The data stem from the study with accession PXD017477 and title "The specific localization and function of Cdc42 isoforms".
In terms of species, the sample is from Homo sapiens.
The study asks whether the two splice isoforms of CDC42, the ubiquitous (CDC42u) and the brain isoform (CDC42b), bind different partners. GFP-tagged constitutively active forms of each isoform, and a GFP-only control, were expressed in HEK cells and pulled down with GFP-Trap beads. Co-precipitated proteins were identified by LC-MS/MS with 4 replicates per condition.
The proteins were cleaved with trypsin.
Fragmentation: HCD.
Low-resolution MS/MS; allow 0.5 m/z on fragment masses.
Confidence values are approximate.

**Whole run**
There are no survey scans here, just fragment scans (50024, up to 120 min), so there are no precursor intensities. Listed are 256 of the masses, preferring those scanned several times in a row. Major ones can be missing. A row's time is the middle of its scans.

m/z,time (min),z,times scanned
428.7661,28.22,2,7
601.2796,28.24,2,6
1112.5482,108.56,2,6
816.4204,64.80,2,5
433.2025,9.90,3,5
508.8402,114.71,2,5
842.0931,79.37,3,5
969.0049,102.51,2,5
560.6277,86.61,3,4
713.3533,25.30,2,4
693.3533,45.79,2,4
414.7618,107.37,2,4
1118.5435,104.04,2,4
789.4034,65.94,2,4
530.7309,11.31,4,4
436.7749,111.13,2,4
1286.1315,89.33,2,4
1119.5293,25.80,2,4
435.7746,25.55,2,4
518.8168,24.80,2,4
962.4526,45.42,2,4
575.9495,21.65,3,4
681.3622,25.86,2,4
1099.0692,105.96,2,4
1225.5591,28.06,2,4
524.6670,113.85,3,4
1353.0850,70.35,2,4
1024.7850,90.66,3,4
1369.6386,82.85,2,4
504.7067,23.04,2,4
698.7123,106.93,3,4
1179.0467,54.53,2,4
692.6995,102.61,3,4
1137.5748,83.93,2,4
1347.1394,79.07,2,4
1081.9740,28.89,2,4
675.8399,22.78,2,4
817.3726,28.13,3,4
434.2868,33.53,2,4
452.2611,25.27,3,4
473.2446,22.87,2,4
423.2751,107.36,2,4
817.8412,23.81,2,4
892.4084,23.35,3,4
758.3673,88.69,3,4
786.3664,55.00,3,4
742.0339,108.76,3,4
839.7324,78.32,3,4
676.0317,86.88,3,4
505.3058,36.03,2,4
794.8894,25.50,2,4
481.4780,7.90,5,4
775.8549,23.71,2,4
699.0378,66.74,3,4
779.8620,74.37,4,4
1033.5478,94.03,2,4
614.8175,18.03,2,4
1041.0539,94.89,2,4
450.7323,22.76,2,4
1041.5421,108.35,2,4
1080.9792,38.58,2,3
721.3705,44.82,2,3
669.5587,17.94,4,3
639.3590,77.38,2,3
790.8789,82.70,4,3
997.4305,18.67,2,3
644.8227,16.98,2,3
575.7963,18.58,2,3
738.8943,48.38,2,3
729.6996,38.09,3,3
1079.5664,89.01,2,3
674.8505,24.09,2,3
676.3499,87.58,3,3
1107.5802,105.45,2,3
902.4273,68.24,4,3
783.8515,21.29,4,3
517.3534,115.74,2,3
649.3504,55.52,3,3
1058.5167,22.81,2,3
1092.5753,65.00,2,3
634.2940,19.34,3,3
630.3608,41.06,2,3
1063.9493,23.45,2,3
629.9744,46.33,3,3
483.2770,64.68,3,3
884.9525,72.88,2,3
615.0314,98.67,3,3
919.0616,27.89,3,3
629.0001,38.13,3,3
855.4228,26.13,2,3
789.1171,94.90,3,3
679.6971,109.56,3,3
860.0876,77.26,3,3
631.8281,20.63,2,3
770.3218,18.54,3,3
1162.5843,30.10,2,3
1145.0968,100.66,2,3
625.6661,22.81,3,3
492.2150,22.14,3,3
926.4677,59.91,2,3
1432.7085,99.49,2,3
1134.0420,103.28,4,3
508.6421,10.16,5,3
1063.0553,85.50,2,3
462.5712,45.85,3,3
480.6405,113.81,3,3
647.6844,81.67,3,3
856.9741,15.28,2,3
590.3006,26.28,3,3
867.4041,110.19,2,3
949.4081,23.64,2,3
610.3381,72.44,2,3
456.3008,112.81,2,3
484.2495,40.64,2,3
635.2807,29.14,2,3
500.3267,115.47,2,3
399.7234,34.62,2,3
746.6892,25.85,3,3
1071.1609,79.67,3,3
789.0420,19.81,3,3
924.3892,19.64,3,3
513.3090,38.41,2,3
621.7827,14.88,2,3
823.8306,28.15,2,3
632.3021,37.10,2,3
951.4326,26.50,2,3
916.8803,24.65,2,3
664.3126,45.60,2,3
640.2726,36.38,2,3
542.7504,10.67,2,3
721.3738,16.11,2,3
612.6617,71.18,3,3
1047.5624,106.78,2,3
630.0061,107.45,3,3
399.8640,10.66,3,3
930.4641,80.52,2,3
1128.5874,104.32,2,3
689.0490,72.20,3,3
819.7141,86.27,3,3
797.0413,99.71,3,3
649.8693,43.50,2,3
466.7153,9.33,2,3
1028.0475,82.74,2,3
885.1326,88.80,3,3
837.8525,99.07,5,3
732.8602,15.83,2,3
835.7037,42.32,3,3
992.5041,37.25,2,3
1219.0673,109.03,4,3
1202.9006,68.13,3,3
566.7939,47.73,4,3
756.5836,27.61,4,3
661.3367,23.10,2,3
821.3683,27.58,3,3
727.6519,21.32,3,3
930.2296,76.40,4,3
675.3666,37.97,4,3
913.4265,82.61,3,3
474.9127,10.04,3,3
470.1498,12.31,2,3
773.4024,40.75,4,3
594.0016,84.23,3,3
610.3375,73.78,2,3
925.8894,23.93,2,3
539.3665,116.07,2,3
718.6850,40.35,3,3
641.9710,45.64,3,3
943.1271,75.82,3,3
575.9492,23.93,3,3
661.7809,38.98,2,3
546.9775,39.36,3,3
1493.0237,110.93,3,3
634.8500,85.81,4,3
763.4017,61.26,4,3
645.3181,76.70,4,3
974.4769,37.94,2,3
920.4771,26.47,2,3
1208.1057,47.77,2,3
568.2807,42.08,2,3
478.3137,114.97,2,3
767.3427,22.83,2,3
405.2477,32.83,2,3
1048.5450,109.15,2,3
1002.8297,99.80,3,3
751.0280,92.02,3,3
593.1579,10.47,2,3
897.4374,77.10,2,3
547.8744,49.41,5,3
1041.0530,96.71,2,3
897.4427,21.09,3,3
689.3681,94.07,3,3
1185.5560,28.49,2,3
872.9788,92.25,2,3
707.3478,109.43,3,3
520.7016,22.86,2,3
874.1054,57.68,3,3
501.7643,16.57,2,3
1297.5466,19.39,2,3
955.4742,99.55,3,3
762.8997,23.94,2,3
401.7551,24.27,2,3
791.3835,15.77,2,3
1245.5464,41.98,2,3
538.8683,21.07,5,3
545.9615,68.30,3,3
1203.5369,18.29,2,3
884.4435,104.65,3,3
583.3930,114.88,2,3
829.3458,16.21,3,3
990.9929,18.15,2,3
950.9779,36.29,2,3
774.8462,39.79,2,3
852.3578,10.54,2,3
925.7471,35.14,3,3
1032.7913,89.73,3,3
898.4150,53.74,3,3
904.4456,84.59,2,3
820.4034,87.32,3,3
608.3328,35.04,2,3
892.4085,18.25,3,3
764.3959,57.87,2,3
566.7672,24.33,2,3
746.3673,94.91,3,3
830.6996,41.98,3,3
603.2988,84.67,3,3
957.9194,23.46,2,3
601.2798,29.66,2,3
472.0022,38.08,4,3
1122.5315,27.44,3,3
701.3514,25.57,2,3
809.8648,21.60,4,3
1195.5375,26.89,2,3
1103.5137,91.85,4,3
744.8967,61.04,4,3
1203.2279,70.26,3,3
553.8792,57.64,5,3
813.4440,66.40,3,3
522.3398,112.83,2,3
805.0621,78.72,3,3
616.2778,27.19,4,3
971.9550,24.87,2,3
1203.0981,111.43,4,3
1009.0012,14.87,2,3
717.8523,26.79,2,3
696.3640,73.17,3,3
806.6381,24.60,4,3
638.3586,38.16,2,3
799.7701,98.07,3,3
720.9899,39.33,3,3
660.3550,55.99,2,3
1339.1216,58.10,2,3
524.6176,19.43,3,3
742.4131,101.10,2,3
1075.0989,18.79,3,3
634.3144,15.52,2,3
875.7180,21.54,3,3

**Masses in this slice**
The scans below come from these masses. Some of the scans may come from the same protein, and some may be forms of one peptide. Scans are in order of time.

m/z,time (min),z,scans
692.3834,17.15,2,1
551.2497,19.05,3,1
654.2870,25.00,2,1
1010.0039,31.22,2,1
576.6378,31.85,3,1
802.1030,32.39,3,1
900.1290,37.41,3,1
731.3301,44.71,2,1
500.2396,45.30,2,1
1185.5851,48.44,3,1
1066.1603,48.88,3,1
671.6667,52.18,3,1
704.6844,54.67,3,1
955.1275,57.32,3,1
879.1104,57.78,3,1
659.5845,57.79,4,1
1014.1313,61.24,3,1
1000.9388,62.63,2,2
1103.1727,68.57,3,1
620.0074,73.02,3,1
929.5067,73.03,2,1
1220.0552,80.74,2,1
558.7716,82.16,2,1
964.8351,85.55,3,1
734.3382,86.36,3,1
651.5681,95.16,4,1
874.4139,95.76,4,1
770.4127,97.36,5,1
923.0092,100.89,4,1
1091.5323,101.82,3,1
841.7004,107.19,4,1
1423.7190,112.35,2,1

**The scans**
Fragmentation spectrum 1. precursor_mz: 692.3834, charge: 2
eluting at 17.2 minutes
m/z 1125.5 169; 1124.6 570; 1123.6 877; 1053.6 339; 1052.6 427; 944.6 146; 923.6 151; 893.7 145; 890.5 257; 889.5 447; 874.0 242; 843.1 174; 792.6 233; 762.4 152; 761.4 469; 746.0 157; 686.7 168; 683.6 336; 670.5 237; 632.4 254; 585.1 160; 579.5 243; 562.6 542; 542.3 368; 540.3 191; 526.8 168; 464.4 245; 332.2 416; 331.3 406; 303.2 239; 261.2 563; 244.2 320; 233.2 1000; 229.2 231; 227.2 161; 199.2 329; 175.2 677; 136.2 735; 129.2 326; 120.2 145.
Top candidate: LITEQELPERR
Posterior probability: 99%
Alternative assignments: none
Source protein: Dynamin-binding protein (DNMBP, Q6XZF7)
Matched peaks: 175.2 (y1 +R), 331.3 (y2 +R), 670.5 (y5 +LPE), 464.4 (y7 2+ +QE), 579.5 (y9 2+ +TE), 227.2 (b2 +LI), 540.3 (y4-NH3), 199.2 (a2), 683.6 (precursor-H2O 2+)

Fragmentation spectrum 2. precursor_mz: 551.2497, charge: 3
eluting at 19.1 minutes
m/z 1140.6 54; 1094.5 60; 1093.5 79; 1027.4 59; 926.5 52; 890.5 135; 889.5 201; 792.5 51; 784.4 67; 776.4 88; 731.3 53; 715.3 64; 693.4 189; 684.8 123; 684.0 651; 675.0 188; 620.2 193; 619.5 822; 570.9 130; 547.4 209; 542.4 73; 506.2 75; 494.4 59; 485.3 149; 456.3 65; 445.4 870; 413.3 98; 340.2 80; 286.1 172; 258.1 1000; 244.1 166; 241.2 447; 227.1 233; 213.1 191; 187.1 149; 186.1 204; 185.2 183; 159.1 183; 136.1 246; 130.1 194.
Top candidate: no reliable match

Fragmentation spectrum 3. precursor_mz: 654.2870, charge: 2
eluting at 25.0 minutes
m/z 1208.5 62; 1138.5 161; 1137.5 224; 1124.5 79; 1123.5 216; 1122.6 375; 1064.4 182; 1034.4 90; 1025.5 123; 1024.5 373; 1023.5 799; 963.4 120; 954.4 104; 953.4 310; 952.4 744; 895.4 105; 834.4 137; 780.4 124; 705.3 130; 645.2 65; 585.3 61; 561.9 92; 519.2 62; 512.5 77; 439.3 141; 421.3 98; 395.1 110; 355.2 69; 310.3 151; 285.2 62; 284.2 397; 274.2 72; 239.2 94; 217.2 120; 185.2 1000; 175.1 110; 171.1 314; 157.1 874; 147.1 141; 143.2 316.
Top candidate: VACAEEWQESR
Posterior probability: 90%
Alternative assignments: none
Source protein: TIP41-like protein (TIPRL, O75663)
Matched peaks: 175.1 (y1 +R), 519.2 (y4 +QES), 705.3 (y5 +W), 834.4 (y6 +E), 963.4 (y7 +E), 1034.4 (y8 +A), 1137.5 (y9 +C), 1208.5 (y10 +A), 171.1 (b2 +VA), 274.2 (b3 +C), 157.1 (y1-H2O), 585.3 (b6-H2O), 143.2 (a2), 645.2 (precursor-H2O 2+), 1138.5 (y9 isotope)

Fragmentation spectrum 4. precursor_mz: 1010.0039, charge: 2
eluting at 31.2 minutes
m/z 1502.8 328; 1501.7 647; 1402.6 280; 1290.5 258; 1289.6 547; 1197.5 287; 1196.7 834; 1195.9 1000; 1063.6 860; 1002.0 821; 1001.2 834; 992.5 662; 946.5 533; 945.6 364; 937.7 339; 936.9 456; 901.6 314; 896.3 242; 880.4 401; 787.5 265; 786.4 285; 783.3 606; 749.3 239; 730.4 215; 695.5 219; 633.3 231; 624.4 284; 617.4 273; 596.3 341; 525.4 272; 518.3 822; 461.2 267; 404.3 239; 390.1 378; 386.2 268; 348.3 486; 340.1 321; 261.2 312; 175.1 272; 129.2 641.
Top candidate: RGEAGWEGGYPEIVKENK
Posterior probability: 90%
Alternative assignments: none
Source protein: RNA cytosine C(5)-methyltransferase NSUN2 (NSUN2, Q08J23)
Matched peaks: 261.2 (y2 +NK), 390.1 (y3 +E), 518.3 (y4 +K), 617.4 (y5 +V), 730.4 (y6 +I), 786.4 (b7), 1063.6 (b10 +GGY), 1289.6 (b12 +PE), 1402.6 (b13 +I), 1501.7 (b14 +V), 936.9 (b17 2+ +KEN), 129.2 (a1), 386.2 (a4), 1001.2 (precursor-H2O 2+), 1290.5 (b12 isotope), 1502.8 (b14 isotope)

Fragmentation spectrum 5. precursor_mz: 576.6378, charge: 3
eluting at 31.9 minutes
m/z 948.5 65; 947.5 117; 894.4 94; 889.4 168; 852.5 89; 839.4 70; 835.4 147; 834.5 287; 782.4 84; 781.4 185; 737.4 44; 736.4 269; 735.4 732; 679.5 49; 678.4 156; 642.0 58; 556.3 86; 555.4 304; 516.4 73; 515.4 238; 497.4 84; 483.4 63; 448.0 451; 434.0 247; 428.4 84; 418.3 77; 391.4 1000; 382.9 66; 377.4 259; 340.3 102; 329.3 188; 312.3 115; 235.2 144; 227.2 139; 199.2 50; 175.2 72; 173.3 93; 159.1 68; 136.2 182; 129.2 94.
Top candidate: NFRHPEIVGYSVPGR
Posterior probability: 99%
Alternative assignments: none
Source protein: Dynamin-binding protein (DNMBP, Q6XZF7)
Matched peaks: 175.2 (y1 +R), 329.3 (y3 +PG), 428.4 (y4 +V), 515.4 (y5 +S), 678.4 (y6 +Y), 735.4 (y7 +G), 834.5 (y8 +V), 947.5 (y9 +I), 418.3 (b3 +NFR), 555.4 (b4 +H), 781.4 (b6 +PE), 391.4 (b6 2+), 894.4 (b7 +I), 448.0 (b7 2+), 312.3 (y3-NH3), 642.0 (b11-H2O 2+), 497.4 (b8 2+ or y5-H2O), 136.2 (immonium Y), 516.4 (y5 isotope), 556.3 (b4 isotope), 679.5 (y6 isotope), 736.4 (y7 isotope), 782.4 (b6 isotope), 835.4 (y8 isotope), 948.5 (y9 isotope)

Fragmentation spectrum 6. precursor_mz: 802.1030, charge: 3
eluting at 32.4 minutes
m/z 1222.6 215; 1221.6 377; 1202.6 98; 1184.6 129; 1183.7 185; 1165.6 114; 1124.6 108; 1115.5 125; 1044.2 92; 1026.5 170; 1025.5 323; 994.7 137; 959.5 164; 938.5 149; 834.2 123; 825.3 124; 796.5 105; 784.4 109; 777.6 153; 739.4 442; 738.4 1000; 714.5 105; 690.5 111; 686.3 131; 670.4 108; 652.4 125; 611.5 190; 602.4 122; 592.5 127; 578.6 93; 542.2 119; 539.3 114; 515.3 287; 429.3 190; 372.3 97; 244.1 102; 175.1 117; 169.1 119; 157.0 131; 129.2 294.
Top candidate: GVAGLRDGKEVTPVSSIPVETHR
Posterior probability: 90%
Alternative assignments: none
Source protein: Endoplasmic reticulum transmembrane helix translocase (ATP13A1, Q9HD20)
Matched peaks: 175.1 (y1 +R), 542.2 (y4 +ETH), 738.4 (y6 +PV), 938.5 (y8 +SI), 1025.5 (y9 +S), 1221.6 (y11 +PV), 611.5 (y11 2+), 1183.7 (b12), 592.5 (b12 2+), 690.5 (b14 2+ +PV), 777.6 (b16 2+ +SS), 834.2 (b17 2+ +I), 602.4 (y11-H2O 2+), 652.4 (b7-NH3), 129.2 (a2), 157.0 (b2 or y1-H2O), 1115.5 (b22 2+ or y21-H2O 2+), 1124.6 (y10 or y21 2+), 739.4 (y6 isotope), 1026.5 (y9 isotope), 1184.6 (b12 isotope), 1222.6 (y11 isotope)

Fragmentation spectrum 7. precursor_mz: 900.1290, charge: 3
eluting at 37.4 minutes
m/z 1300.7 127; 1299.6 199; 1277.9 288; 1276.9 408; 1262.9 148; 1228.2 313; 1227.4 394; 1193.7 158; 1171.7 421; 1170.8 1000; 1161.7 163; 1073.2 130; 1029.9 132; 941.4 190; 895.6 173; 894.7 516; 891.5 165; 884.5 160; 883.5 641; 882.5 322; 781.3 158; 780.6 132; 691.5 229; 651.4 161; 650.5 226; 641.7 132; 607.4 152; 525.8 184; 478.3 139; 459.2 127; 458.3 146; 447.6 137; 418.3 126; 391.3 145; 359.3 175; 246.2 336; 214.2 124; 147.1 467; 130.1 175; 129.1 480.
Compared with scan 5, this peptide measures about 970.47 Da heavier. Shared peaks include that scan's b3, b6 and b6 2+. Moved by the same mass: that scan's y3 to 1299.6 (y12 here).
Top candidate: NFRHPEIVGYSVPGRN[Deamidated]GQSQDLVK
Posterior probability: 75%
Alternative assignments: something else (confidence 25%)
Source protein: Dynamin-binding protein (DNMBP, Q6XZF7), if the peptide is right
Matched peaks: 147.1 (y1 +K), 246.2 (y2 +V), 359.3 (y3 +L), 1299.6 (y12), 650.5 (y12 2+), 418.3 (b3 +NFR), 781.3 (b6 +HPE), 391.3 (b6 2+), 525.8 (b9 2+ +IVG), 607.4 (b10 2+ +Y), 941.4 (b17 2+), 1170.8 (b21 2+), 1227.4 (b22 2+ +L), 1276.9 (b23 2+ +V), 129.1 (y1-H2O), 1161.7 (b21-H2O 2+), 691.5 (b12-H2O 2+ or y13-NH3 2+)

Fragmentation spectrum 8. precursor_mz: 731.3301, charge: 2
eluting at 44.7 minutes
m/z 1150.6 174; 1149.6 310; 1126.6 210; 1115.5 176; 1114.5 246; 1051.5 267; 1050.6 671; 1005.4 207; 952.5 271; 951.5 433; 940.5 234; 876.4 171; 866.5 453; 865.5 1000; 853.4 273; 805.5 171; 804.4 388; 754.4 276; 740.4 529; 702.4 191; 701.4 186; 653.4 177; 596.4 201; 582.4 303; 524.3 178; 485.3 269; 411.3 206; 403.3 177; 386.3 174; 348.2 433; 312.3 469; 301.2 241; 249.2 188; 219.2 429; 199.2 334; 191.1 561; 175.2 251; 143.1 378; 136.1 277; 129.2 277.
Top candidate: SMEYFCAQVQQK
Posterior probability: 90%
Alternative assignments: none
Source protein: Isoform 3 of CLIP-associating protein 2 (CLASP2, O75122-3)
Matched peaks: 403.3 (y3 +QQK), 701.4 (y6 +AQV), 804.4 (y7 +C), 951.5 (y8 +F), 1114.5 (y9 +Y), 219.2 (b2 +SM), 348.2 (b3 +E), 129.2 (y1-H2O), 386.3 (y3-NH3), 485.3 (y4-NH3), 191.1 (a2), 136.1 (immonium Y), 805.5 (y7 isotope), 952.5 (y8 isotope), 1115.5 (y9 isotope)

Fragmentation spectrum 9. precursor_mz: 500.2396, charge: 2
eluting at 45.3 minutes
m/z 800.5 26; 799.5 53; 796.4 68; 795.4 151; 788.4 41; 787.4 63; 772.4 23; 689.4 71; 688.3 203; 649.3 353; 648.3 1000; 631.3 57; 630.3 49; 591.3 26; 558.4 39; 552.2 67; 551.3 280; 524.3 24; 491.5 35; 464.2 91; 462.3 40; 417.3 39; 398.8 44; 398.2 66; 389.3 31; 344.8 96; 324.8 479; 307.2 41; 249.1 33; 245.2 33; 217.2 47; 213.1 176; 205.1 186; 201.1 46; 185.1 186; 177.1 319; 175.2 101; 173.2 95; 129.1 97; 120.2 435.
Top candidate: GFFPSSCVR
Posterior probability: 90%
Alternative assignments: none
Source protein: Dynamin-binding protein (DNMBP, Q6XZF7)
Matched peaks: 175.2 (y1 +R), 464.2 (y4 +SCV), 551.3 (y5 +S), 648.3 (y6 +P), 324.8 (y6 2+), 795.4 (y7 +F), 398.2 (y7 2+), 205.1 (b2 +GF), 630.3 (y6-H2O), 631.3 (y6-NH3), 177.1 (a2), 120.2 (immonium F), 552.2 (y5 isotope), 649.3 (y6 isotope), 796.4 (y7 isotope)

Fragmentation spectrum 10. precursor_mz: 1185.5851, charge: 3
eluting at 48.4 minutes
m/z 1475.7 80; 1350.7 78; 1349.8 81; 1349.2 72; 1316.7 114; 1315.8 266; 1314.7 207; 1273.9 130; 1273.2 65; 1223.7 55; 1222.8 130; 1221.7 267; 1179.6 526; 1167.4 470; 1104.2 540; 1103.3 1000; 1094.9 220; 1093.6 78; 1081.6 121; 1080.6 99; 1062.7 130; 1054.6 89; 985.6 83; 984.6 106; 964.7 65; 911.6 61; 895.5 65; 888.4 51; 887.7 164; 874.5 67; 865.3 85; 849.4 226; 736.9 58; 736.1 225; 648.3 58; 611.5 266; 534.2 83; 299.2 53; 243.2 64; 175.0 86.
Top candidate: no confident match

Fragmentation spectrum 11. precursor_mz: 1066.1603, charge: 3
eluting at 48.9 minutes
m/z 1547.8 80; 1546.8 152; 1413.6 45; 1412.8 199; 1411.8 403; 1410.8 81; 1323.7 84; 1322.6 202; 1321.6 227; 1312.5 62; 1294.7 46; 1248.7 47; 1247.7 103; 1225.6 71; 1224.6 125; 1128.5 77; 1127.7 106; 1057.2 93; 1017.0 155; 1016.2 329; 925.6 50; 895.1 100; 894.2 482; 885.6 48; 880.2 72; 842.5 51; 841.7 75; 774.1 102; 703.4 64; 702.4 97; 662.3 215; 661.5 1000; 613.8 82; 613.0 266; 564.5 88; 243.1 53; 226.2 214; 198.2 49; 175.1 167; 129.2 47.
Top candidate: QNSSSAQGSSSNSGGGSGIPQPPPGMSFYAAKR
Posterior probability: 90%
Alternative assignments: none
Source protein: Proteasome adapter and scaffold protein ECM29 (ECPAS, Q5VYK3)
Matched peaks: 175.1 (y1 +R), 1127.7 (y10), 564.5 (y10 2+), 1224.6 (y11 +P), 613.0 (y11 2+), 1321.6 (y12 +P), 661.5 (y12 2+), 1546.8 (y14 +PQ), 774.1 (y14 2+), 1247.7 (y26 2+), 243.1 (b2 +QN), 1411.8 (b30 2+), 1128.5 (y10 isotope), 1225.6 (y11 isotope), 1322.6 (y12 isotope), 1547.8 (y14 isotope)

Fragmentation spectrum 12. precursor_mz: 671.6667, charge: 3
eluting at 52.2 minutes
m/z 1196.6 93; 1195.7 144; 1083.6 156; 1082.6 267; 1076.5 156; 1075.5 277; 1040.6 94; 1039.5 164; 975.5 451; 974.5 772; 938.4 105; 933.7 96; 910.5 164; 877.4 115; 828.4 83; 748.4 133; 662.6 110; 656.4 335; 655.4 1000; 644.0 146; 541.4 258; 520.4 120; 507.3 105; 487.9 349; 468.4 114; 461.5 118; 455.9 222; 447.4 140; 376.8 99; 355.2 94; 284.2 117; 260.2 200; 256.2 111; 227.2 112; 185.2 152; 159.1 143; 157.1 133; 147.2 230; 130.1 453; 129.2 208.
Top candidate: RVIGDNPWTPEQLEQCK
Posterior probability: 90%
Alternative assignments: none
Source protein: Proteasome adapter and scaffold protein ECM29 (ECPAS, Q5VYK3)
Matched peaks: 147.2 (y1 +K), 507.3 (y4 +EQC), 748.4 (y6 +QL), 877.4 (y7 +E), 974.5 (y8 +P), 487.9 (y8 2+), 1075.5 (y9 +T), 256.2 (b2 +RV), 185.2 (b3 2+ +I), 541.4 (b5 +GD), 655.4 (b6 +N), 376.8 (b7 2+ +P), 938.4 (b8 +W), 1039.5 (b9 +T), 520.4 (b9 2+), 130.1 (y1-NH3), 129.2 (a1 or y1-H2O), 159.1 (immonium W), 656.4 (b6 isotope), 975.5 (y8 isotope), 1040.6 (b9 isotope), 1076.5 (y9 isotope)

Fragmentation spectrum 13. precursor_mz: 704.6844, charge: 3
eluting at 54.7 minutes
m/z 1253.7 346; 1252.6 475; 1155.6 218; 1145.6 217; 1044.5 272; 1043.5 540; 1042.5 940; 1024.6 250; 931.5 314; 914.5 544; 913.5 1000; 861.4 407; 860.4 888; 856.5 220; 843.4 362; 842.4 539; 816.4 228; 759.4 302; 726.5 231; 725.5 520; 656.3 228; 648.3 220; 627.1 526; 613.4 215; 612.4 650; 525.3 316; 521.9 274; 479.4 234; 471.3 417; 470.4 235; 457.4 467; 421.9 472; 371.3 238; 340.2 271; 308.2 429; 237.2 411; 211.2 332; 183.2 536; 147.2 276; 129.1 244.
Top candidate: VAHSFNCTPIEGMLSHQLK
Posterior probability: 90%
Alternative assignments: none
Source protein: Proliferation-associated protein 2G4 (PA2G4, Q9UQ80)
Matched peaks: 147.2 (y1 +K), 525.3 (y4 +HQL), 612.4 (y5 +S), 725.5 (y6 +L), 856.5 (y7 +M), 913.5 (y8 +G), 457.4 (y8 2+), 1042.5 (y9 +E), 521.9 (y9 2+), 1155.6 (y10 +I), 1252.6 (y11 +P), 627.1 (y11 2+), 648.3 (y17 3+), 308.2 (b3 +VAH), 656.3 (b6 +SFN), 759.4 (b7 +C), 860.4 (b8 +T), 479.4 (b9 2+ +P), 129.1 (y1-H2O), 1024.6 (y9-H2O), 842.4 (b8-H2O), 470.4 (b9-H2O 2+), 371.3 (y3-NH3 or b7-H2O 2+), 613.4 (y5 isotope), 726.5 (y6 isotope), 843.4 (b8-H2O isotope), 861.4 (b8 isotope), 914.5 (y8 isotope), 1043.5 (y9 isotope), 1253.7 (y11 isotope)

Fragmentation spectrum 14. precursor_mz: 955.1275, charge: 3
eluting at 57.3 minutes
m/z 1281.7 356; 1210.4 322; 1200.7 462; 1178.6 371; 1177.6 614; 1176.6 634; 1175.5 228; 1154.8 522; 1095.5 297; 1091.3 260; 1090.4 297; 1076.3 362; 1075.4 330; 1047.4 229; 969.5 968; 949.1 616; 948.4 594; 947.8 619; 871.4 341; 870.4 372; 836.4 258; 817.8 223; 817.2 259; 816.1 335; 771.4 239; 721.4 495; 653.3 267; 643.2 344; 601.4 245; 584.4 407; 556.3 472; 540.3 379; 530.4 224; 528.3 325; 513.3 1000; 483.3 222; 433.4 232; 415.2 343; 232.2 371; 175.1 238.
Top candidate: MCLAHSAGVVPTSQSLADMQDHAPAIGR
Posterior probability: 90%
Alternative assignments: none
Source protein: Proteasome adapter and scaffold protein ECM29 (ECPAS, Q5VYK3)
Matched peaks: 175.1 (y1 +R), 232.2 (y2 +G), 513.3 (y5 +PAI), 584.4 (y6 +A), 721.4 (y7 +H), 836.4 (y8 +D), 1095.5 (y10 +MQ), 1210.4 (y11 +D), 1281.7 (y12 +A), 947.8 (y18 2+), 1047.4 (y20 2+ +VV), 1075.4 (y21 2+ +G), 1154.8 (y23 2+ +SA), 816.1 (y24 3+ +H), 556.3 (b5), 643.2 (b6 +S), 771.4 (b8 +AG), 870.4 (b9 +V), 969.5 (b10 +V), 949.1 (precursor-H2O 3+)

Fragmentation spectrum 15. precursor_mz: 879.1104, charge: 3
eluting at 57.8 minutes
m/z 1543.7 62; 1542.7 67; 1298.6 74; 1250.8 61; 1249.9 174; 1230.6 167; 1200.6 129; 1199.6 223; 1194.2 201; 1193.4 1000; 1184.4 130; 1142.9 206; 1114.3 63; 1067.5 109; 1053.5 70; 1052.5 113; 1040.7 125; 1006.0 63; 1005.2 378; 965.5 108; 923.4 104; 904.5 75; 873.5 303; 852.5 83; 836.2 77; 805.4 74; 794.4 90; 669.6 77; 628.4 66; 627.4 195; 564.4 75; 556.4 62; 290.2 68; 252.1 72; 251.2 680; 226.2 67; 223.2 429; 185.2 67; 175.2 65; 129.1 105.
Top candidate: HLTGFAPQIKDEVFEETEKNFR
Posterior probability: 99%
Alternative assignments: none
Source protein: Dynamin-binding protein (DNMBP, Q6XZF7)
Matched peaks: 175.2 (y1 +R), 564.4 (y4 +KNF), 794.4 (y6 +TE), 923.4 (y7 +E), 1052.5 (y8 +E), 1199.6 (y9 +F), 1298.6 (y10 +V), 1542.7 (y12 +DE), 836.2 (y13 2+ +K), 1005.2 (y16 2+ +PQI), 1040.7 (y17 2+ +A), 1114.3 (y18 2+ +F), 1142.9 (y19 2+ +G), 1193.4 (y20 2+ +T), 1249.9 (y21 2+ +L), 251.2 (b2 +HL), 556.4 (b5 +TGF), 627.4 (b6 +A), 852.5 (b8 +PQ), 965.5 (b9 +I), 669.6 (b12 2+ +KDE), 1184.4 (y20-H2O 2+), 223.2 (a2), 873.5 (precursor-H2O 3+), 628.4 (b6 isotope), 1053.5 (y8 isotope), 1200.6 (y9 isotope), 1543.7 (y12 isotope)

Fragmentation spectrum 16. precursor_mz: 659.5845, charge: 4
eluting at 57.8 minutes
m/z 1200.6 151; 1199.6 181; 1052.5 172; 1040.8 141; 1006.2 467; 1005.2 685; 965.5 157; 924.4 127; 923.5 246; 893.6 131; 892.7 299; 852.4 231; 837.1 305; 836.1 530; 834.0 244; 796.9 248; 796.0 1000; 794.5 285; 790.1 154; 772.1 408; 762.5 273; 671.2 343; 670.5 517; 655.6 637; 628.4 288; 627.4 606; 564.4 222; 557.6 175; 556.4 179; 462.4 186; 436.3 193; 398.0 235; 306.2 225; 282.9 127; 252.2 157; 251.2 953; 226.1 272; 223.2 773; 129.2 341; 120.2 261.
Same neutral mass as scan 15, in a different charge state and at about the same time. Recurring here: scan 15's y4, y6, y7, y8, y9, y13 2+, y16 2+ and y17 2+.
Top candidate: HLTGFAPQIKDEVFEETEKNFR
Posterior probability: 99%
Alternative assignments: none
Source protein: Dynamin-binding protein (DNMBP, Q6XZF7)
Matched peaks: 436.3 (y3 +NFR), 564.4 (y4 +K), 282.9 (y4 2+), 794.5 (y6 +TE), 923.5 (y7 +E), 462.4 (y7 2+), 1052.5 (y8 +E), 1199.6 (y9 +F), 772.1 (y12 2+ +DEV), 836.1 (y13 2+ +K), 557.6 (y13 3+), 892.7 (y14 2+ +I), 1005.2 (y16 2+ +PQ), 670.5 (y16 3+), 1040.8 (y17 2+ +A), 762.5 (y19 3+ +GF), 796.0 (y20 3+ +T), 251.2 (b2 +HL), 556.4 (b5 +TGF), 627.4 (b6 +A), 852.4 (b8 +PQ), 965.5 (b9 +I), 223.2 (a2), 120.2 (immonium F), 628.4 (b6 isotope), 924.4 (y7 isotope), 1200.6 (y9 isotope)

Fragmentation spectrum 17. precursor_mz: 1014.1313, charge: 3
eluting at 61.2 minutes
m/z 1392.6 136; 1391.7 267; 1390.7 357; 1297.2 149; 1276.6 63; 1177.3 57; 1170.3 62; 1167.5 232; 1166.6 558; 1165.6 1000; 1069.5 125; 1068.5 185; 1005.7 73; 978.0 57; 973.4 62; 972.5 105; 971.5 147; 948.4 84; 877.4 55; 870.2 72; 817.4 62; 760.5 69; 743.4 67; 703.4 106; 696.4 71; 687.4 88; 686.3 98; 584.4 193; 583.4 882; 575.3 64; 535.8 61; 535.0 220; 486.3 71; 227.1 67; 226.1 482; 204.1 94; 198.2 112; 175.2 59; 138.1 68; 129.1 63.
Relative to scan 11, the neutral mass is about 156.09 Da lighter. Shifted by that mass, divided by the ion's charge: that scan's y10 to 971.5 (y9 here), y11 to 1068.5 (y10 here), y11 2+ to 535.0 (y10 2+ here), y12 to 1165.6 (y11 here), y12 2+ to 583.4 (y11 2+ here).
Top candidate: QNSSSAQGSSSNSGGGSGIPQPPPGMSFYAAK
Posterior probability: 90%
Alternative assignments: none
Source protein: Proteasome adapter and scaffold protein ECM29 (ECPAS, Q5VYK3)
Matched peaks: 686.3 (y6), 817.4 (y7 +M), 971.5 (y9 +PG), 1068.5 (y10 +P), 535.0 (y10 2+), 1165.6 (y11 +P), 583.4 (y11 2+), 1390.7 (y13 +PQ), 575.3 (b6), 703.4 (b7 +Q), 129.1 (y1-H2O), 1276.6 (y12-NH3), 226.1 (b2-NH3), 978.0 (b22-H2O 2+), 972.5 (y9 isotope), 1069.5 (y10 isotope), 1166.6 (y11 isotope), 1391.7 (y13 isotope)

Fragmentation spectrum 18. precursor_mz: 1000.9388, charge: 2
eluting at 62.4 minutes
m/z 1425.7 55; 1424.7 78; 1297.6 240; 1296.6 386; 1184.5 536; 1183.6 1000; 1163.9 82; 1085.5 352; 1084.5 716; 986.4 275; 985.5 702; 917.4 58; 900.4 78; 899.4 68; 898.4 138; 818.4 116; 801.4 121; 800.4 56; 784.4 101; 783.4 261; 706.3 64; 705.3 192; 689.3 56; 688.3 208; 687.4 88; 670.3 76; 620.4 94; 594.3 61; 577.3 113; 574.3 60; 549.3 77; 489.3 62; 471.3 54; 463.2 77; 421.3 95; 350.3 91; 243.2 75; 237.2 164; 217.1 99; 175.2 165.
Top candidate: TDMDNQIVVSDYAQMDR
Posterior probability: 99%
Alternative assignments: none
Source protein: T-complex protein 1 subunit delta (CCT4, P50991)
Matched peaks: 175.2 (y1 +R), 421.3 (y3 +MD), 549.3 (y4 +Q), 620.4 (y5 +A), 783.4 (y6 +Y), 898.4 (y7 +D), 985.5 (y8 +S), 1084.5 (y9 +V), 1183.6 (y10 +V), 1296.6 (y11 +I), 217.1 (b2 +TD), 463.2 (b4 +MD), 577.3 (b5 +N), 705.3 (b6 +Q), 818.4 (b7 +I), 917.4 (b8 +V), 687.4 (b6-H2O), 688.3 (b6-NH3), 800.4 (b7-H2O), 801.4 (b7-NH3), 900.4 (b8-NH3), 689.3 (b6-NH3 isotope), 706.3 (b6 isotope), 784.4 (y6 isotope), 986.4 (y8 isotope), 1085.5 (y9 isotope), 1184.5 (y10 isotope), 1297.6 (y11 isotope)

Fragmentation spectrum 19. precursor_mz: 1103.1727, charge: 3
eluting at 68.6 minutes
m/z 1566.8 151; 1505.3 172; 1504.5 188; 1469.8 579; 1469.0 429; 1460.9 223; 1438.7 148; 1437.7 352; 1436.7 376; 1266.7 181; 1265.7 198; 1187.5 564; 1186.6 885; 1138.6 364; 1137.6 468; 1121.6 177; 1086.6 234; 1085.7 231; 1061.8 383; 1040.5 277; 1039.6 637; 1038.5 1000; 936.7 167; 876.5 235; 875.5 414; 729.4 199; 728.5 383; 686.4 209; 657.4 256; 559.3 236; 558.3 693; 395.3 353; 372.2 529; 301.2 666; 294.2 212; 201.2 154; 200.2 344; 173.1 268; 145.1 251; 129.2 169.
Top candidate: TAQAPEDRSTEPDGSEAEGNQVYFAVYTFK
Posterior probability: 90%
Alternative assignments: none
Source protein: Dynamin-binding protein (DNMBP, Q6XZF7)
Matched peaks: 294.2 (y2 +FK), 395.3 (y3 +T), 558.3 (y4 +Y), 657.4 (y5 +V), 728.5 (y6 +A), 875.5 (y7 +F), 1038.5 (y8 +Y), 1137.6 (y9 +V), 1265.7 (y10 +Q), 1436.7 (y12 +GN), 1061.8 (y19 2+), 1469.0 (y26 2+), 1504.5 (y27 2+ +A), 173.1 (b2 +TA), 301.2 (b3 +Q), 372.2 (b4 +A), 1186.6 (b11), 936.7 (b18 2+), 1085.7 (b21 2+ +GNQ), 129.2 (y1-H2O), 145.1 (a2), 559.3 (y4 isotope), 729.4 (y6 isotope), 876.5 (y7 isotope), 1039.6 (y8 isotope), 1138.6 (y9 isotope), 1187.5 (b11 isotope), 1266.7 (y10 isotope), 1437.7 (y12 isotope)

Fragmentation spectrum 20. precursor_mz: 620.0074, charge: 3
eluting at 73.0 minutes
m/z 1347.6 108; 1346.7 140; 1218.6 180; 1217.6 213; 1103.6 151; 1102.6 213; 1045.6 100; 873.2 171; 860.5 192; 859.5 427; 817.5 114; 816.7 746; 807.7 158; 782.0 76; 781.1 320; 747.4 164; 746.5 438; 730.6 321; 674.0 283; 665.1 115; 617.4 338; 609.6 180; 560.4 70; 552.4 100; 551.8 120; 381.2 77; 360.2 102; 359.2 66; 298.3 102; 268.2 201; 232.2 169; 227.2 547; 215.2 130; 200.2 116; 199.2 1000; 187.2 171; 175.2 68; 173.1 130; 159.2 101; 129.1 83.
Top candidate: ILATLEDGWLEGSLKGR
Posterior probability: 99%
Alternative assignments: none
Source protein: Dynamin-binding protein (DNMBP, Q6XZF7)
Matched peaks: 175.2 (y1 +R), 232.2 (y2 +G), 360.2 (y3 +K), 560.4 (y5 +SL), 617.4 (y6 +G), 746.5 (y7 +E), 859.5 (y8 +L), 1045.6 (y9 +W), 1102.6 (y10 +G), 551.8 (y10 2+), 1217.6 (y11 +D), 609.6 (y11 2+), 1346.7 (y12 +E), 674.0 (y12 2+), 730.6 (y13 2+ +L), 781.1 (y14 2+ +T), 816.7 (y15 2+ +A), 873.2 (y16 2+ +L), 227.2 (b2 +IL), 298.3 (b3 +A), 215.2 (y2-NH3), 665.1 (y12-H2O 2+), 807.7 (y15-H2O 2+), 381.2 (b4-H2O), 199.2 (a2), 159.2 (immonium W), 747.4 (y7 isotope), 860.5 (y8 isotope), 1103.6 (y10 isotope), 1218.6 (y11 isotope), 1347.6 (y12 isotope)

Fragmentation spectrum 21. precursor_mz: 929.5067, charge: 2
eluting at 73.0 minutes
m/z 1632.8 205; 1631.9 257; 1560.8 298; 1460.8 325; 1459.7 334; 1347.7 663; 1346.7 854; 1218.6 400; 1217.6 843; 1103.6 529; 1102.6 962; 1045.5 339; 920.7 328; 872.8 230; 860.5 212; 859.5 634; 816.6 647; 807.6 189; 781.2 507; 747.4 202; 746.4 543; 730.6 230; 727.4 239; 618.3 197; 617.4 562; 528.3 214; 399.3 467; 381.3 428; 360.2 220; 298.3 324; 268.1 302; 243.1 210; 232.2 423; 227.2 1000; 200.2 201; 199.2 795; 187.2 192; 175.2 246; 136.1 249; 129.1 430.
Same neutral mass as scan 20, at another charge and at about the same time. Recurring here: scan 20's y9, y10, y11, y12, y13 2+, y14 2+, y15 2+ and y16 2+.
Top candidate: ILATLEDGWLEGSLKGR
Posterior probability: 99%
Alternative assignments: none
Source protein: Dynamin-binding protein (DNMBP, Q6XZF7)
Matched peaks: 175.2 (y1 +R), 232.2 (y2 +G), 360.2 (y3 +K), 617.4 (y6 +GSL), 746.4 (y7 +E), 859.5 (y8 +L), 1045.5 (y9 +W), 1102.6 (y10 +G), 1217.6 (y11 +D), 1346.7 (y12 +E), 1459.7 (y13 +L), 730.6 (y13 2+), 1560.8 (y14 +T), 781.2 (y14 2+), 1631.9 (y15 +A), 816.6 (y15 2+), 872.8 (y16 2+ +L), 227.2 (b2 +IL), 298.3 (b3 +A), 399.3 (b4 +T), 807.6 (y15-H2O 2+), 381.3 (b4-H2O), 199.2 (a2), 920.7 (precursor-H2O 2+), 618.3 (y6 isotope), 747.4 (y7 isotope), 860.5 (y8 isotope), 1103.6 (y10 isotope), 1218.6 (y11 isotope), 1347.7 (y12 isotope), 1460.8 (y13 isotope), 1632.8 (y15 isotope)

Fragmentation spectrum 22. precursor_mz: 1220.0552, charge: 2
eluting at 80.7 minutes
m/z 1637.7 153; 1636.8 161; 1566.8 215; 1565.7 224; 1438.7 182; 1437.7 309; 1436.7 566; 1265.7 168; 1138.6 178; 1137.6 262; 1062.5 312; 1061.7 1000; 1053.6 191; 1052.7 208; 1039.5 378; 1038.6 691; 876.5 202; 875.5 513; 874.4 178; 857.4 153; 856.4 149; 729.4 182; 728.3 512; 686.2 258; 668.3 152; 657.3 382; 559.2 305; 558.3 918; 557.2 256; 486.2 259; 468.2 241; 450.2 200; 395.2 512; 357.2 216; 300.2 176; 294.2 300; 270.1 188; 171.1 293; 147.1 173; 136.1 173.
Compared with scan 19, this peptide measures about 868.40 Da lighter. The peaks in common include that scan's y5, y6, y7, y8, y9, y10, y12 and y19 2+.
Top candidate: STEPDGSEAEGNQVYFAVYTFK
Posterior probability: 99%
Alternative assignments: none
Source protein: Dynamin-binding protein (DNMBP, Q6XZF7)
Matched peaks: 147.1 (y1 +K), 294.2 (y2 +F), 395.2 (y3 +T), 558.3 (y4 +Y), 657.3 (y5 +V), 728.3 (y6 +A), 875.5 (y7 +F), 1038.6 (y8 +Y), 1137.6 (y9 +V), 1265.7 (y10 +Q), 1436.7 (y12 +GN), 1565.7 (y13 +E), 1636.8 (y14 +A), 1061.7 (y19 2+), 874.4 (b9), 171.1 (b2-H2O), 300.2 (b3-H2O), 856.4 (b9-H2O), 857.4 (b9-NH3 or y7-H2O), 136.1 (immonium Y), 559.2 (y4 isotope), 729.4 (y6 isotope), 876.5 (y7 isotope), 1039.5 (y8 isotope), 1138.6 (y9 isotope), 1437.7 (y12 isotope), 1566.8 (y13 isotope), 1637.7 (y14 isotope)

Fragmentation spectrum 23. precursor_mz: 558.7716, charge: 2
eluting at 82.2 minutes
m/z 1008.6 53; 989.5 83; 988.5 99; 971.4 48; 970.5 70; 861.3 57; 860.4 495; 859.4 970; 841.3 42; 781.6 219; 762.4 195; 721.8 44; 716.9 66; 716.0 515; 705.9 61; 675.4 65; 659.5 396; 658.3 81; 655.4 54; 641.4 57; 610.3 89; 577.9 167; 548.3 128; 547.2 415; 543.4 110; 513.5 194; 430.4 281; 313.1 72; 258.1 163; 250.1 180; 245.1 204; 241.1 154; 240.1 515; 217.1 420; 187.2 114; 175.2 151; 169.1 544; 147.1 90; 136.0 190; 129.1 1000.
Top candidate: KEPSQPAECK
Posterior probability: 90%
Alternative assignments: none
Source protein: Isoform 2 of Nucleosome assembly protein 1-like 4 (NAP1L4, Q99733-2)
Matched peaks: 147.1 (y1 +K), 250.1 (y2 +C), 547.2 (y5 +PAE), 675.4 (y6 +Q), 762.4 (y7 +S), 859.4 (y8 +P), 430.4 (y8 2+), 988.5 (y9 +E), 258.1 (b2 +KE), 129.1 (y1-H2O), 658.3 (y6-NH3), 841.3 (y8-H2O), 240.1 (b2-H2O), 548.3 (y5 isotope), 860.4 (y8 isotope)

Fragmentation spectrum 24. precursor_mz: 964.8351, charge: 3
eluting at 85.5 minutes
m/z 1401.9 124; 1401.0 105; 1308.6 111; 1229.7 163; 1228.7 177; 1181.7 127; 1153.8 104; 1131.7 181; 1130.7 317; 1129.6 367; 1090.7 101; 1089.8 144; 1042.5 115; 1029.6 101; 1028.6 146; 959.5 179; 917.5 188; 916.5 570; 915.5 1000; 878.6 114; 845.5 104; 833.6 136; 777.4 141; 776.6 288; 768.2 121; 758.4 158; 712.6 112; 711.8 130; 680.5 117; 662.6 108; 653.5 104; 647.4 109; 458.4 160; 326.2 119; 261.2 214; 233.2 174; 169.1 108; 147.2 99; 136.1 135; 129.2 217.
Top candidate: KEDVTGQFPSSFVEIVTIPSLKEGER
Posterior probability: 90%
Alternative assignments: none
Source protein: Dynamin-binding protein (DNMBP, Q6XZF7)
Matched peaks: 915.5 (y8), 458.4 (y8 2+), 1028.6 (y9 +I), 1129.6 (y10 +T), 1228.7 (y11 +V), 758.4 (b7), 662.6 (b12 2+), 711.8 (b13 2+ +V), 776.6 (b14 2+ or y14-H2O 2+), 916.5 (y8 isotope), 1029.6 (y9 isotope), 1130.7 (y10 isotope), 1229.7 (y11 isotope)

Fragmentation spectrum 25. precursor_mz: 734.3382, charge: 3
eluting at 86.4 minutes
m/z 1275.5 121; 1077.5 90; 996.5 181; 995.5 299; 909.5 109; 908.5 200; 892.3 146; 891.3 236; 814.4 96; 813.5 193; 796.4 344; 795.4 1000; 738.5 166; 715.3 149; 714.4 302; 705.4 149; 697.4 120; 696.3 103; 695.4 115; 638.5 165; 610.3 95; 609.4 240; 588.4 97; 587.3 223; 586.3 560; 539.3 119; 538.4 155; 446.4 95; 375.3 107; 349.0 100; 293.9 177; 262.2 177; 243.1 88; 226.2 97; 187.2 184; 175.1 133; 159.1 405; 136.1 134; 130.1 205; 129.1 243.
Top candidate: ADPKDFNCWESLGEAYLSR
Posterior probability: 90%
Alternative assignments: none
Source protein: Superkiller complex protein 3 (SKIC3, Q6PGP7)
Matched peaks: 175.1 (y1 +R), 262.2 (y2 +S), 375.3 (y3 +L), 538.4 (y4 +Y), 609.4 (y5 +A), 738.5 (y6 +E), 795.4 (y7 +G), 908.5 (y8 +L), 995.5 (y9 +S), 187.2 (b2 +AD), 891.3 (b8), 446.4 (b8 2+), 1077.5 (b9 +W), 1275.5 (b11-H2O), 638.5 (b11-H2O 2+), 136.1 (immonium Y), 159.1 (immonium W), 610.3 (y5 isotope), 796.4 (y7 isotope), 892.3 (b8 isotope), 909.5 (y8 isotope), 996.5 (y9 isotope)

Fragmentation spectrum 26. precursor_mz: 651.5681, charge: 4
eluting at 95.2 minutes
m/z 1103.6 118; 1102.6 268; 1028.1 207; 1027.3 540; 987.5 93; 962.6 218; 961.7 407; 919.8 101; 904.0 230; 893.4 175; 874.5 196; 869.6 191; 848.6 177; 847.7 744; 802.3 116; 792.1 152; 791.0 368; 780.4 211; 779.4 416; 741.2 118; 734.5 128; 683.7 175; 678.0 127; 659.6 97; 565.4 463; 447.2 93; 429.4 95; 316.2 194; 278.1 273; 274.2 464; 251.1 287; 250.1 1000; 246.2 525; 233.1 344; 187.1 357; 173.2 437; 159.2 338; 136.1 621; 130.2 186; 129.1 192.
Top candidate: NYSWMDIITICKDKLPNYEEK
Posterior probability: 90%
Alternative assignments: none
Source protein: Acireductone dioxygenase (ADI1, Q9BV57)
Matched peaks: 779.4 (y6), 683.7 (y11 2+), 791.0 (y13 2+ +TI), 847.7 (y14 2+ +I), 565.4 (y14 3+), 1027.3 (y17 2+ +MDI), 278.1 (b2 +NY), 129.1 (y1-H2O), 874.5 (y7-H2O), 893.4 (b7-NH3), 250.1 (a2), 904.0 (y15 2+ or b15-H2O 2+), 961.7 (y16 2+ or b16 2+), 136.1 (immonium Y), 159.2 (immonium W), 780.4 (y6 isotope)

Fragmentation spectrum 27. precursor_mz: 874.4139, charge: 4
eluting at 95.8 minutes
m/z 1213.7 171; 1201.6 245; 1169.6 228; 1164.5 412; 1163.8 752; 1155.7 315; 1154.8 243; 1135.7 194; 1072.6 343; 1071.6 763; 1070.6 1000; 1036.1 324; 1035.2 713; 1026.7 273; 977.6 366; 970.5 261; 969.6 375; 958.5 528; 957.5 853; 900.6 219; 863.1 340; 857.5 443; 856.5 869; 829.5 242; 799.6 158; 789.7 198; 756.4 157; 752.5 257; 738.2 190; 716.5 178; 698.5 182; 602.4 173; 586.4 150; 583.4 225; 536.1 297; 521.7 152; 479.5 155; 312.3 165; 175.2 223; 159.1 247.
Top candidate: TYSHLNIAGLVGSIDNDFCGTDMTIGTDSALHR
Posterior probability: 90%
Alternative assignments: none
Source protein: ATP-dependent 6-phosphofructokinase, liver type (PFKL, P17858)
Matched peaks: 175.2 (y1 +R), 312.3 (y2 +H), 583.4 (y5 +SAL), 698.5 (y6 +D), 799.6 (y7 +T), 856.5 (y8 +G), 969.6 (y9 +I), 1201.6 (y11 +MT), 738.2 (y14 2+ +GTD), 789.7 (y15 2+ +C), 863.1 (y16 2+ +F), 977.6 (y18 2+ +ND), 1035.2 (y19 2+ +D), 1163.8 (y22 2+ +GSI), 602.4 (b5), 716.5 (b6 +N), 829.5 (b7 +I), 900.6 (b8 +A), 957.5 (b9 +G), 479.5 (b9 2+), 1169.6 (b11 +LV), 536.1 (b10 2+ or y10 2+), 1070.6 (y10 or b10), 857.5 (y8 isotope), 958.5 (b9 isotope), 970.5 (y9 isotope)

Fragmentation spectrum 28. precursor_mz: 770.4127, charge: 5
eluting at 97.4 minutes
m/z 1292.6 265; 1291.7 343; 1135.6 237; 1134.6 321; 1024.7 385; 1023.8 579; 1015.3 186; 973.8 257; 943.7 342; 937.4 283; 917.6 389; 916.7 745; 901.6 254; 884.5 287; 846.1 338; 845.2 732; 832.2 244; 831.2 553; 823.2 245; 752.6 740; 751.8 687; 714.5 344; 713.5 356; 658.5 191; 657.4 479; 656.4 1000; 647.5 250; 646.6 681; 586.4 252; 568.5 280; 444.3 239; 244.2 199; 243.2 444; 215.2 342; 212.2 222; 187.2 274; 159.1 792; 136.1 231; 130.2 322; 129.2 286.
Top candidate: IELFGRPHNVQPNWITLGN[Deamidated]QLDGIHLLDPDVVAR
Posterior probability: 40%
Alternative assignments: IELFGRPHNVQPNWITLGNQ[Deamidated]LDGIHLLDPDVVAR (confidence 15%); IELFGRPHNVQPNWITLGNQLDGIHLLDPDVVAR isolated at M+1 (confidence 15%); something else (confidence 30%)
Source protein: N(6)-adenosine-methyltransferase catalytic subunit METTL3 (METTL3, Q86U44), if the peptide is right
Matched peaks, assuming the first: 444.3 (y4), 656.4 (y6 +PD), 884.5 (y8 +LD), 1134.6 (y10 +HL), 831.2 (y15 2+), 973.8 (y18 2+ +LGN[Deamidated]), 1023.8 (y19 2+ +T), 243.2 (b2 +IE), 1291.7 (b11), 646.6 (b11 2+), 751.8 (b13 2+ +PN), 845.2 (b14 2+ +W), 901.6 (b15 2+ +I), 1015.3 (y19-H2O 2+), 215.2 (a2), 159.1 (immonium W), 657.4 (y6 isotope), 1135.6 (y10 isotope), 1292.6 (b11 isotope)

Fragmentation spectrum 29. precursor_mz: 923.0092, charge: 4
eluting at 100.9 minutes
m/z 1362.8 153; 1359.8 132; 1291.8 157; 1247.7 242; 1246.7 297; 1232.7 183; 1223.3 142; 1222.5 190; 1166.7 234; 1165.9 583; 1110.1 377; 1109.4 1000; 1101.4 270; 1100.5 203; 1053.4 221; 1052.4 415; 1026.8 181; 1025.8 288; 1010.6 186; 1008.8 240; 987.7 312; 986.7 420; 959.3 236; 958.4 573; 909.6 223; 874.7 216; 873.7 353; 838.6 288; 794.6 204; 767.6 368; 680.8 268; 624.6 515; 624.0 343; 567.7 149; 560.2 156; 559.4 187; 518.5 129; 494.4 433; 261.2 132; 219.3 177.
Top candidate: VMRYPLLLMELLNSTPESHPDKVPLTNAVLAVK
Posterior probability: 90%
Alternative assignments: none
Source protein: Dynamin-binding protein (DNMBP, Q6XZF7)
Matched peaks: 1025.8 (y10), 909.6 (y17 2+), 958.4 (y18 2+ +P), 1008.8 (y19 2+ +T), 1052.4 (y20 2+ +S), 1109.4 (y21 2+ +N), 1165.9 (y22 2+ +L), 1222.5 (y23 2+ +L), 873.7 (b7), 986.7 (b8 +L), 559.4 (b9 2+ +M), 1246.7 (b10 +E), 624.0 (b10 2+), 1359.8 (b11 +L), 680.8 (b11 2+), 874.7 (b7 isotope), 987.7 (b8 isotope), 1026.8 (y10 isotope), 1247.7 (b10 isotope)

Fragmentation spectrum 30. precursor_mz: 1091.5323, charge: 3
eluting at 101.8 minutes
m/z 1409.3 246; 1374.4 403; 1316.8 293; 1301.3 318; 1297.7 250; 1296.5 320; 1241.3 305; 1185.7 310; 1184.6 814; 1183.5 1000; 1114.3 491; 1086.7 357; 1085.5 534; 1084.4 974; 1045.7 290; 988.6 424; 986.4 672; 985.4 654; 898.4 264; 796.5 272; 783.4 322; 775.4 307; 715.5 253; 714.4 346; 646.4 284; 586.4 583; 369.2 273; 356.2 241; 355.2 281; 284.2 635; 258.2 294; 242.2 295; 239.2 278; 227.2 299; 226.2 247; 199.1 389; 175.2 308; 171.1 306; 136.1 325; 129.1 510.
Top candidate: IGLIQFCLSAPKTDMDNQIVVSDYAQMDR isolated at M+1
Posterior probability: 60%
Alternative assignments: IGLIQFCLSAPKTDMDN[+0.9840]QIVVSDYAQMDR (confidence 20%); IGLIQFCLSAPKTDMDNQ[+0.9840]IVVSDYAQMDR (confidence 5%)
Source protein: T-complex protein 1 subunit delta (CCT4, P50991)
Matched peaks, assuming the first: 175.2 (y1 +R), 783.4 (y6), 898.4 (y7 +D), 985.4 (y8 +S), 1084.4 (y9 +V), 1183.5 (y10 +V), 1296.5 (y11 +I), 1374.4 (y24 2+), 171.1 (b2 +IG), 284.2 (b3 +L), 775.4 (b7), 988.6 (b18 2+), 369.2 (a4), 136.1 (immonium Y), 1085.5 (y9 isotope), 1184.6 (y10 isotope), 1297.7 (y11 isotope)

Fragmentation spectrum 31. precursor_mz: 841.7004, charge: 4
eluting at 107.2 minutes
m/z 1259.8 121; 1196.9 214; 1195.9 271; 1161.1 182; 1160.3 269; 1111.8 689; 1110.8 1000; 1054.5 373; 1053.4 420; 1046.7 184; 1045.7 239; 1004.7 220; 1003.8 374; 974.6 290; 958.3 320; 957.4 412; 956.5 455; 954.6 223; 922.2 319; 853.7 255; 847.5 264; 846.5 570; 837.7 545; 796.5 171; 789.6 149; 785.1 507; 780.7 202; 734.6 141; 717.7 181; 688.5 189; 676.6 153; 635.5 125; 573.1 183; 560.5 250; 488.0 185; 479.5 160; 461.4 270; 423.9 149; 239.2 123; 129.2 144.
Top candidate: IDLGVHVDGFIANVAHTFVVDVAQGTQVTGRK
Posterior probability: 99%
Alternative assignments: none
Source protein: Proliferation-associated protein 2G4 (PA2G4, Q9UQ80)
Matched peaks: 461.4 (y4), 560.5 (y5 +V), 688.5 (y6 +Q), 789.6 (y7 +T), 846.5 (y8 +G), 423.9 (y8 2+), 974.6 (y9 +Q), 488.0 (y9 2+), 1045.7 (y10 +A), 573.1 (y11 2+ +V), 1259.8 (y12 +D), 853.7 (y16 2+), 922.2 (y17 2+ +H), 956.5 (y27 3+), 635.5 (b6), 734.6 (b7 +V), 676.6 (b13 2+), 1003.8 (b19 2+), 1053.4 (b20 2+ +V), 1110.8 (b21 2+ +D), 1160.3 (b22 2+ +V), 1195.9 (b23 2+ +A), 129.2 (y1-H2O), 847.5 (y8 isotope), 1046.7 (y10 isotope)

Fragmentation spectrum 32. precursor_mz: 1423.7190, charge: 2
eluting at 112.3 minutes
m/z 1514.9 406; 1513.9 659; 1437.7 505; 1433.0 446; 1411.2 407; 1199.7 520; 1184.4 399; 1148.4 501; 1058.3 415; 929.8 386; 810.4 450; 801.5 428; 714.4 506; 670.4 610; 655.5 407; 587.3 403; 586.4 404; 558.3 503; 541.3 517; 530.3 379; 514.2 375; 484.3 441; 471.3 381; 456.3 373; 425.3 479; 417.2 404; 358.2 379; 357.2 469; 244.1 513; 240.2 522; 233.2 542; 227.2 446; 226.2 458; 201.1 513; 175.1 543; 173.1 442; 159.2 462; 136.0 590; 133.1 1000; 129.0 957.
Top candidate: unidentified

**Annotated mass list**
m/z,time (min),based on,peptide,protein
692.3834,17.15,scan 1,LITEQELPERR,DNMBP
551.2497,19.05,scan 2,unknown,-
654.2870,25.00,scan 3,VACAEEWQESR,TIPRL
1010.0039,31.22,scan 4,RGEAGWEGGYPEIVKENK,NSUN2
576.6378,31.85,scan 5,NFRHPEIVGYSVPGR,DNMBP
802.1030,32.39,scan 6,GVAGLRDGKEVTPVSSIPVETHR,ATP13A1
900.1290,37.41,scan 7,NFRHPEIVGYSVPGRN[Deamidated]GQSQDLVK (uncertain),"DNMBP, if the peptide is right"
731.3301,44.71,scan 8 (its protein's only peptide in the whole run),SMEYFCAQVQQK,CLASP2 (rests on one peptide)
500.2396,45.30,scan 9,GFFPSSCVR,DNMBP
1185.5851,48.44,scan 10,unknown,-
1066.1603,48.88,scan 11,QNSSSAQGSSSNSGGGSGIPQPPPGMSFYAAKR,ECPAS
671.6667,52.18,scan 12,RVIGDNPWTPEQLEQCK,ECPAS
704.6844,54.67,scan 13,VAHSFNCTPIEGMLSHQLK,PA2G4
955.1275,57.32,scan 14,MCLAHSAGVVPTSQSLADMQDHAPAIGR,ECPAS
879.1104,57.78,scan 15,HLTGFAPQIKDEVFEETEKNFR,DNMBP
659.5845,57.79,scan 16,HLTGFAPQIKDEVFEETEKNFR,DNMBP
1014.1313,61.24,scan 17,QNSSSAQGSSSNSGGGSGIPQPPPGMSFYAAK,ECPAS
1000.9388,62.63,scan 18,TDMDNQIVVSDYAQMDR,CCT4
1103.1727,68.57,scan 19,TAQAPEDRSTEPDGSEAEGNQVYFAVYTFK,DNMBP
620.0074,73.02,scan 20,ILATLEDGWLEGSLKGR,DNMBP
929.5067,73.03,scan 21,ILATLEDGWLEGSLKGR,DNMBP
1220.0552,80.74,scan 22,STEPDGSEAEGNQVYFAVYTFK,DNMBP
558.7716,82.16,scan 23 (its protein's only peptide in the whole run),KEPSQPAECK,NAP1L4 (rests on one peptide)
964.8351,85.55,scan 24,KEDVTGQFPSSFVEIVTIPSLKEGER,DNMBP
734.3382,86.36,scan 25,ADPKDFNCWESLGEAYLSR,SKIC3
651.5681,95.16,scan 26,NYSWMDIITICKDKLPNYEEK,ADI1
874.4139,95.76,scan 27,TYSHLNIAGLVGSIDNDFCGTDMTIGTDSALHR,PFKL
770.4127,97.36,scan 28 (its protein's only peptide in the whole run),IELFGRPHNVQPNWITLGN[Deamidated]QLDGIHLLDPDVVAR (only a guess),"METTL3, if the peptide is right (rests on one peptide)"
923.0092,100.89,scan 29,VMRYPLLLMELLNSTPESHPDKVPLTNAVLAVK,DNMBP
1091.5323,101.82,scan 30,IGLIQFCLSAPKTDMDNQIVVSDYAQMDR isolated at M+1 (uncertain),CCT4
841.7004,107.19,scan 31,IDLGVHVDGFIANVAHTFVVDVAQGTQVTGRK,PA2G4
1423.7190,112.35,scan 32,unknown,-

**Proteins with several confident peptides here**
- Scans 1, 5, 9, 15, 16, 19, 20, 21, 22, 24 and 29: 9 peptides of Dynamin-binding protein (DNMBP, Q6XZF7). These scans cover residues 44-69, 114-122, 272-288, 595-605, 926-958, 1010-1031, 1468-1482 and 1496-1525 of its 1577 residues. Scan 7 may belong here too.
- Scans 11, 12, 14 and 17: 4 peptides of Proteasome adapter and scaffold protein ECM29 (ECPAS, Q5VYK3). These scans cover residues 196-244 and 601-628 of its 1845 residues.
- Scans 13 and 31: 2 peptides of Proliferation-associated protein 2G4 (PA2G4, Q9UQ80). These scans cover residues 108-139 and 173-191 of its 394 residues.
- Scans 18 and 30: 2 peptides of T-complex protein 1 subunit delta (CCT4, P50991). These scans cover residues 246-274 of its 539 residues.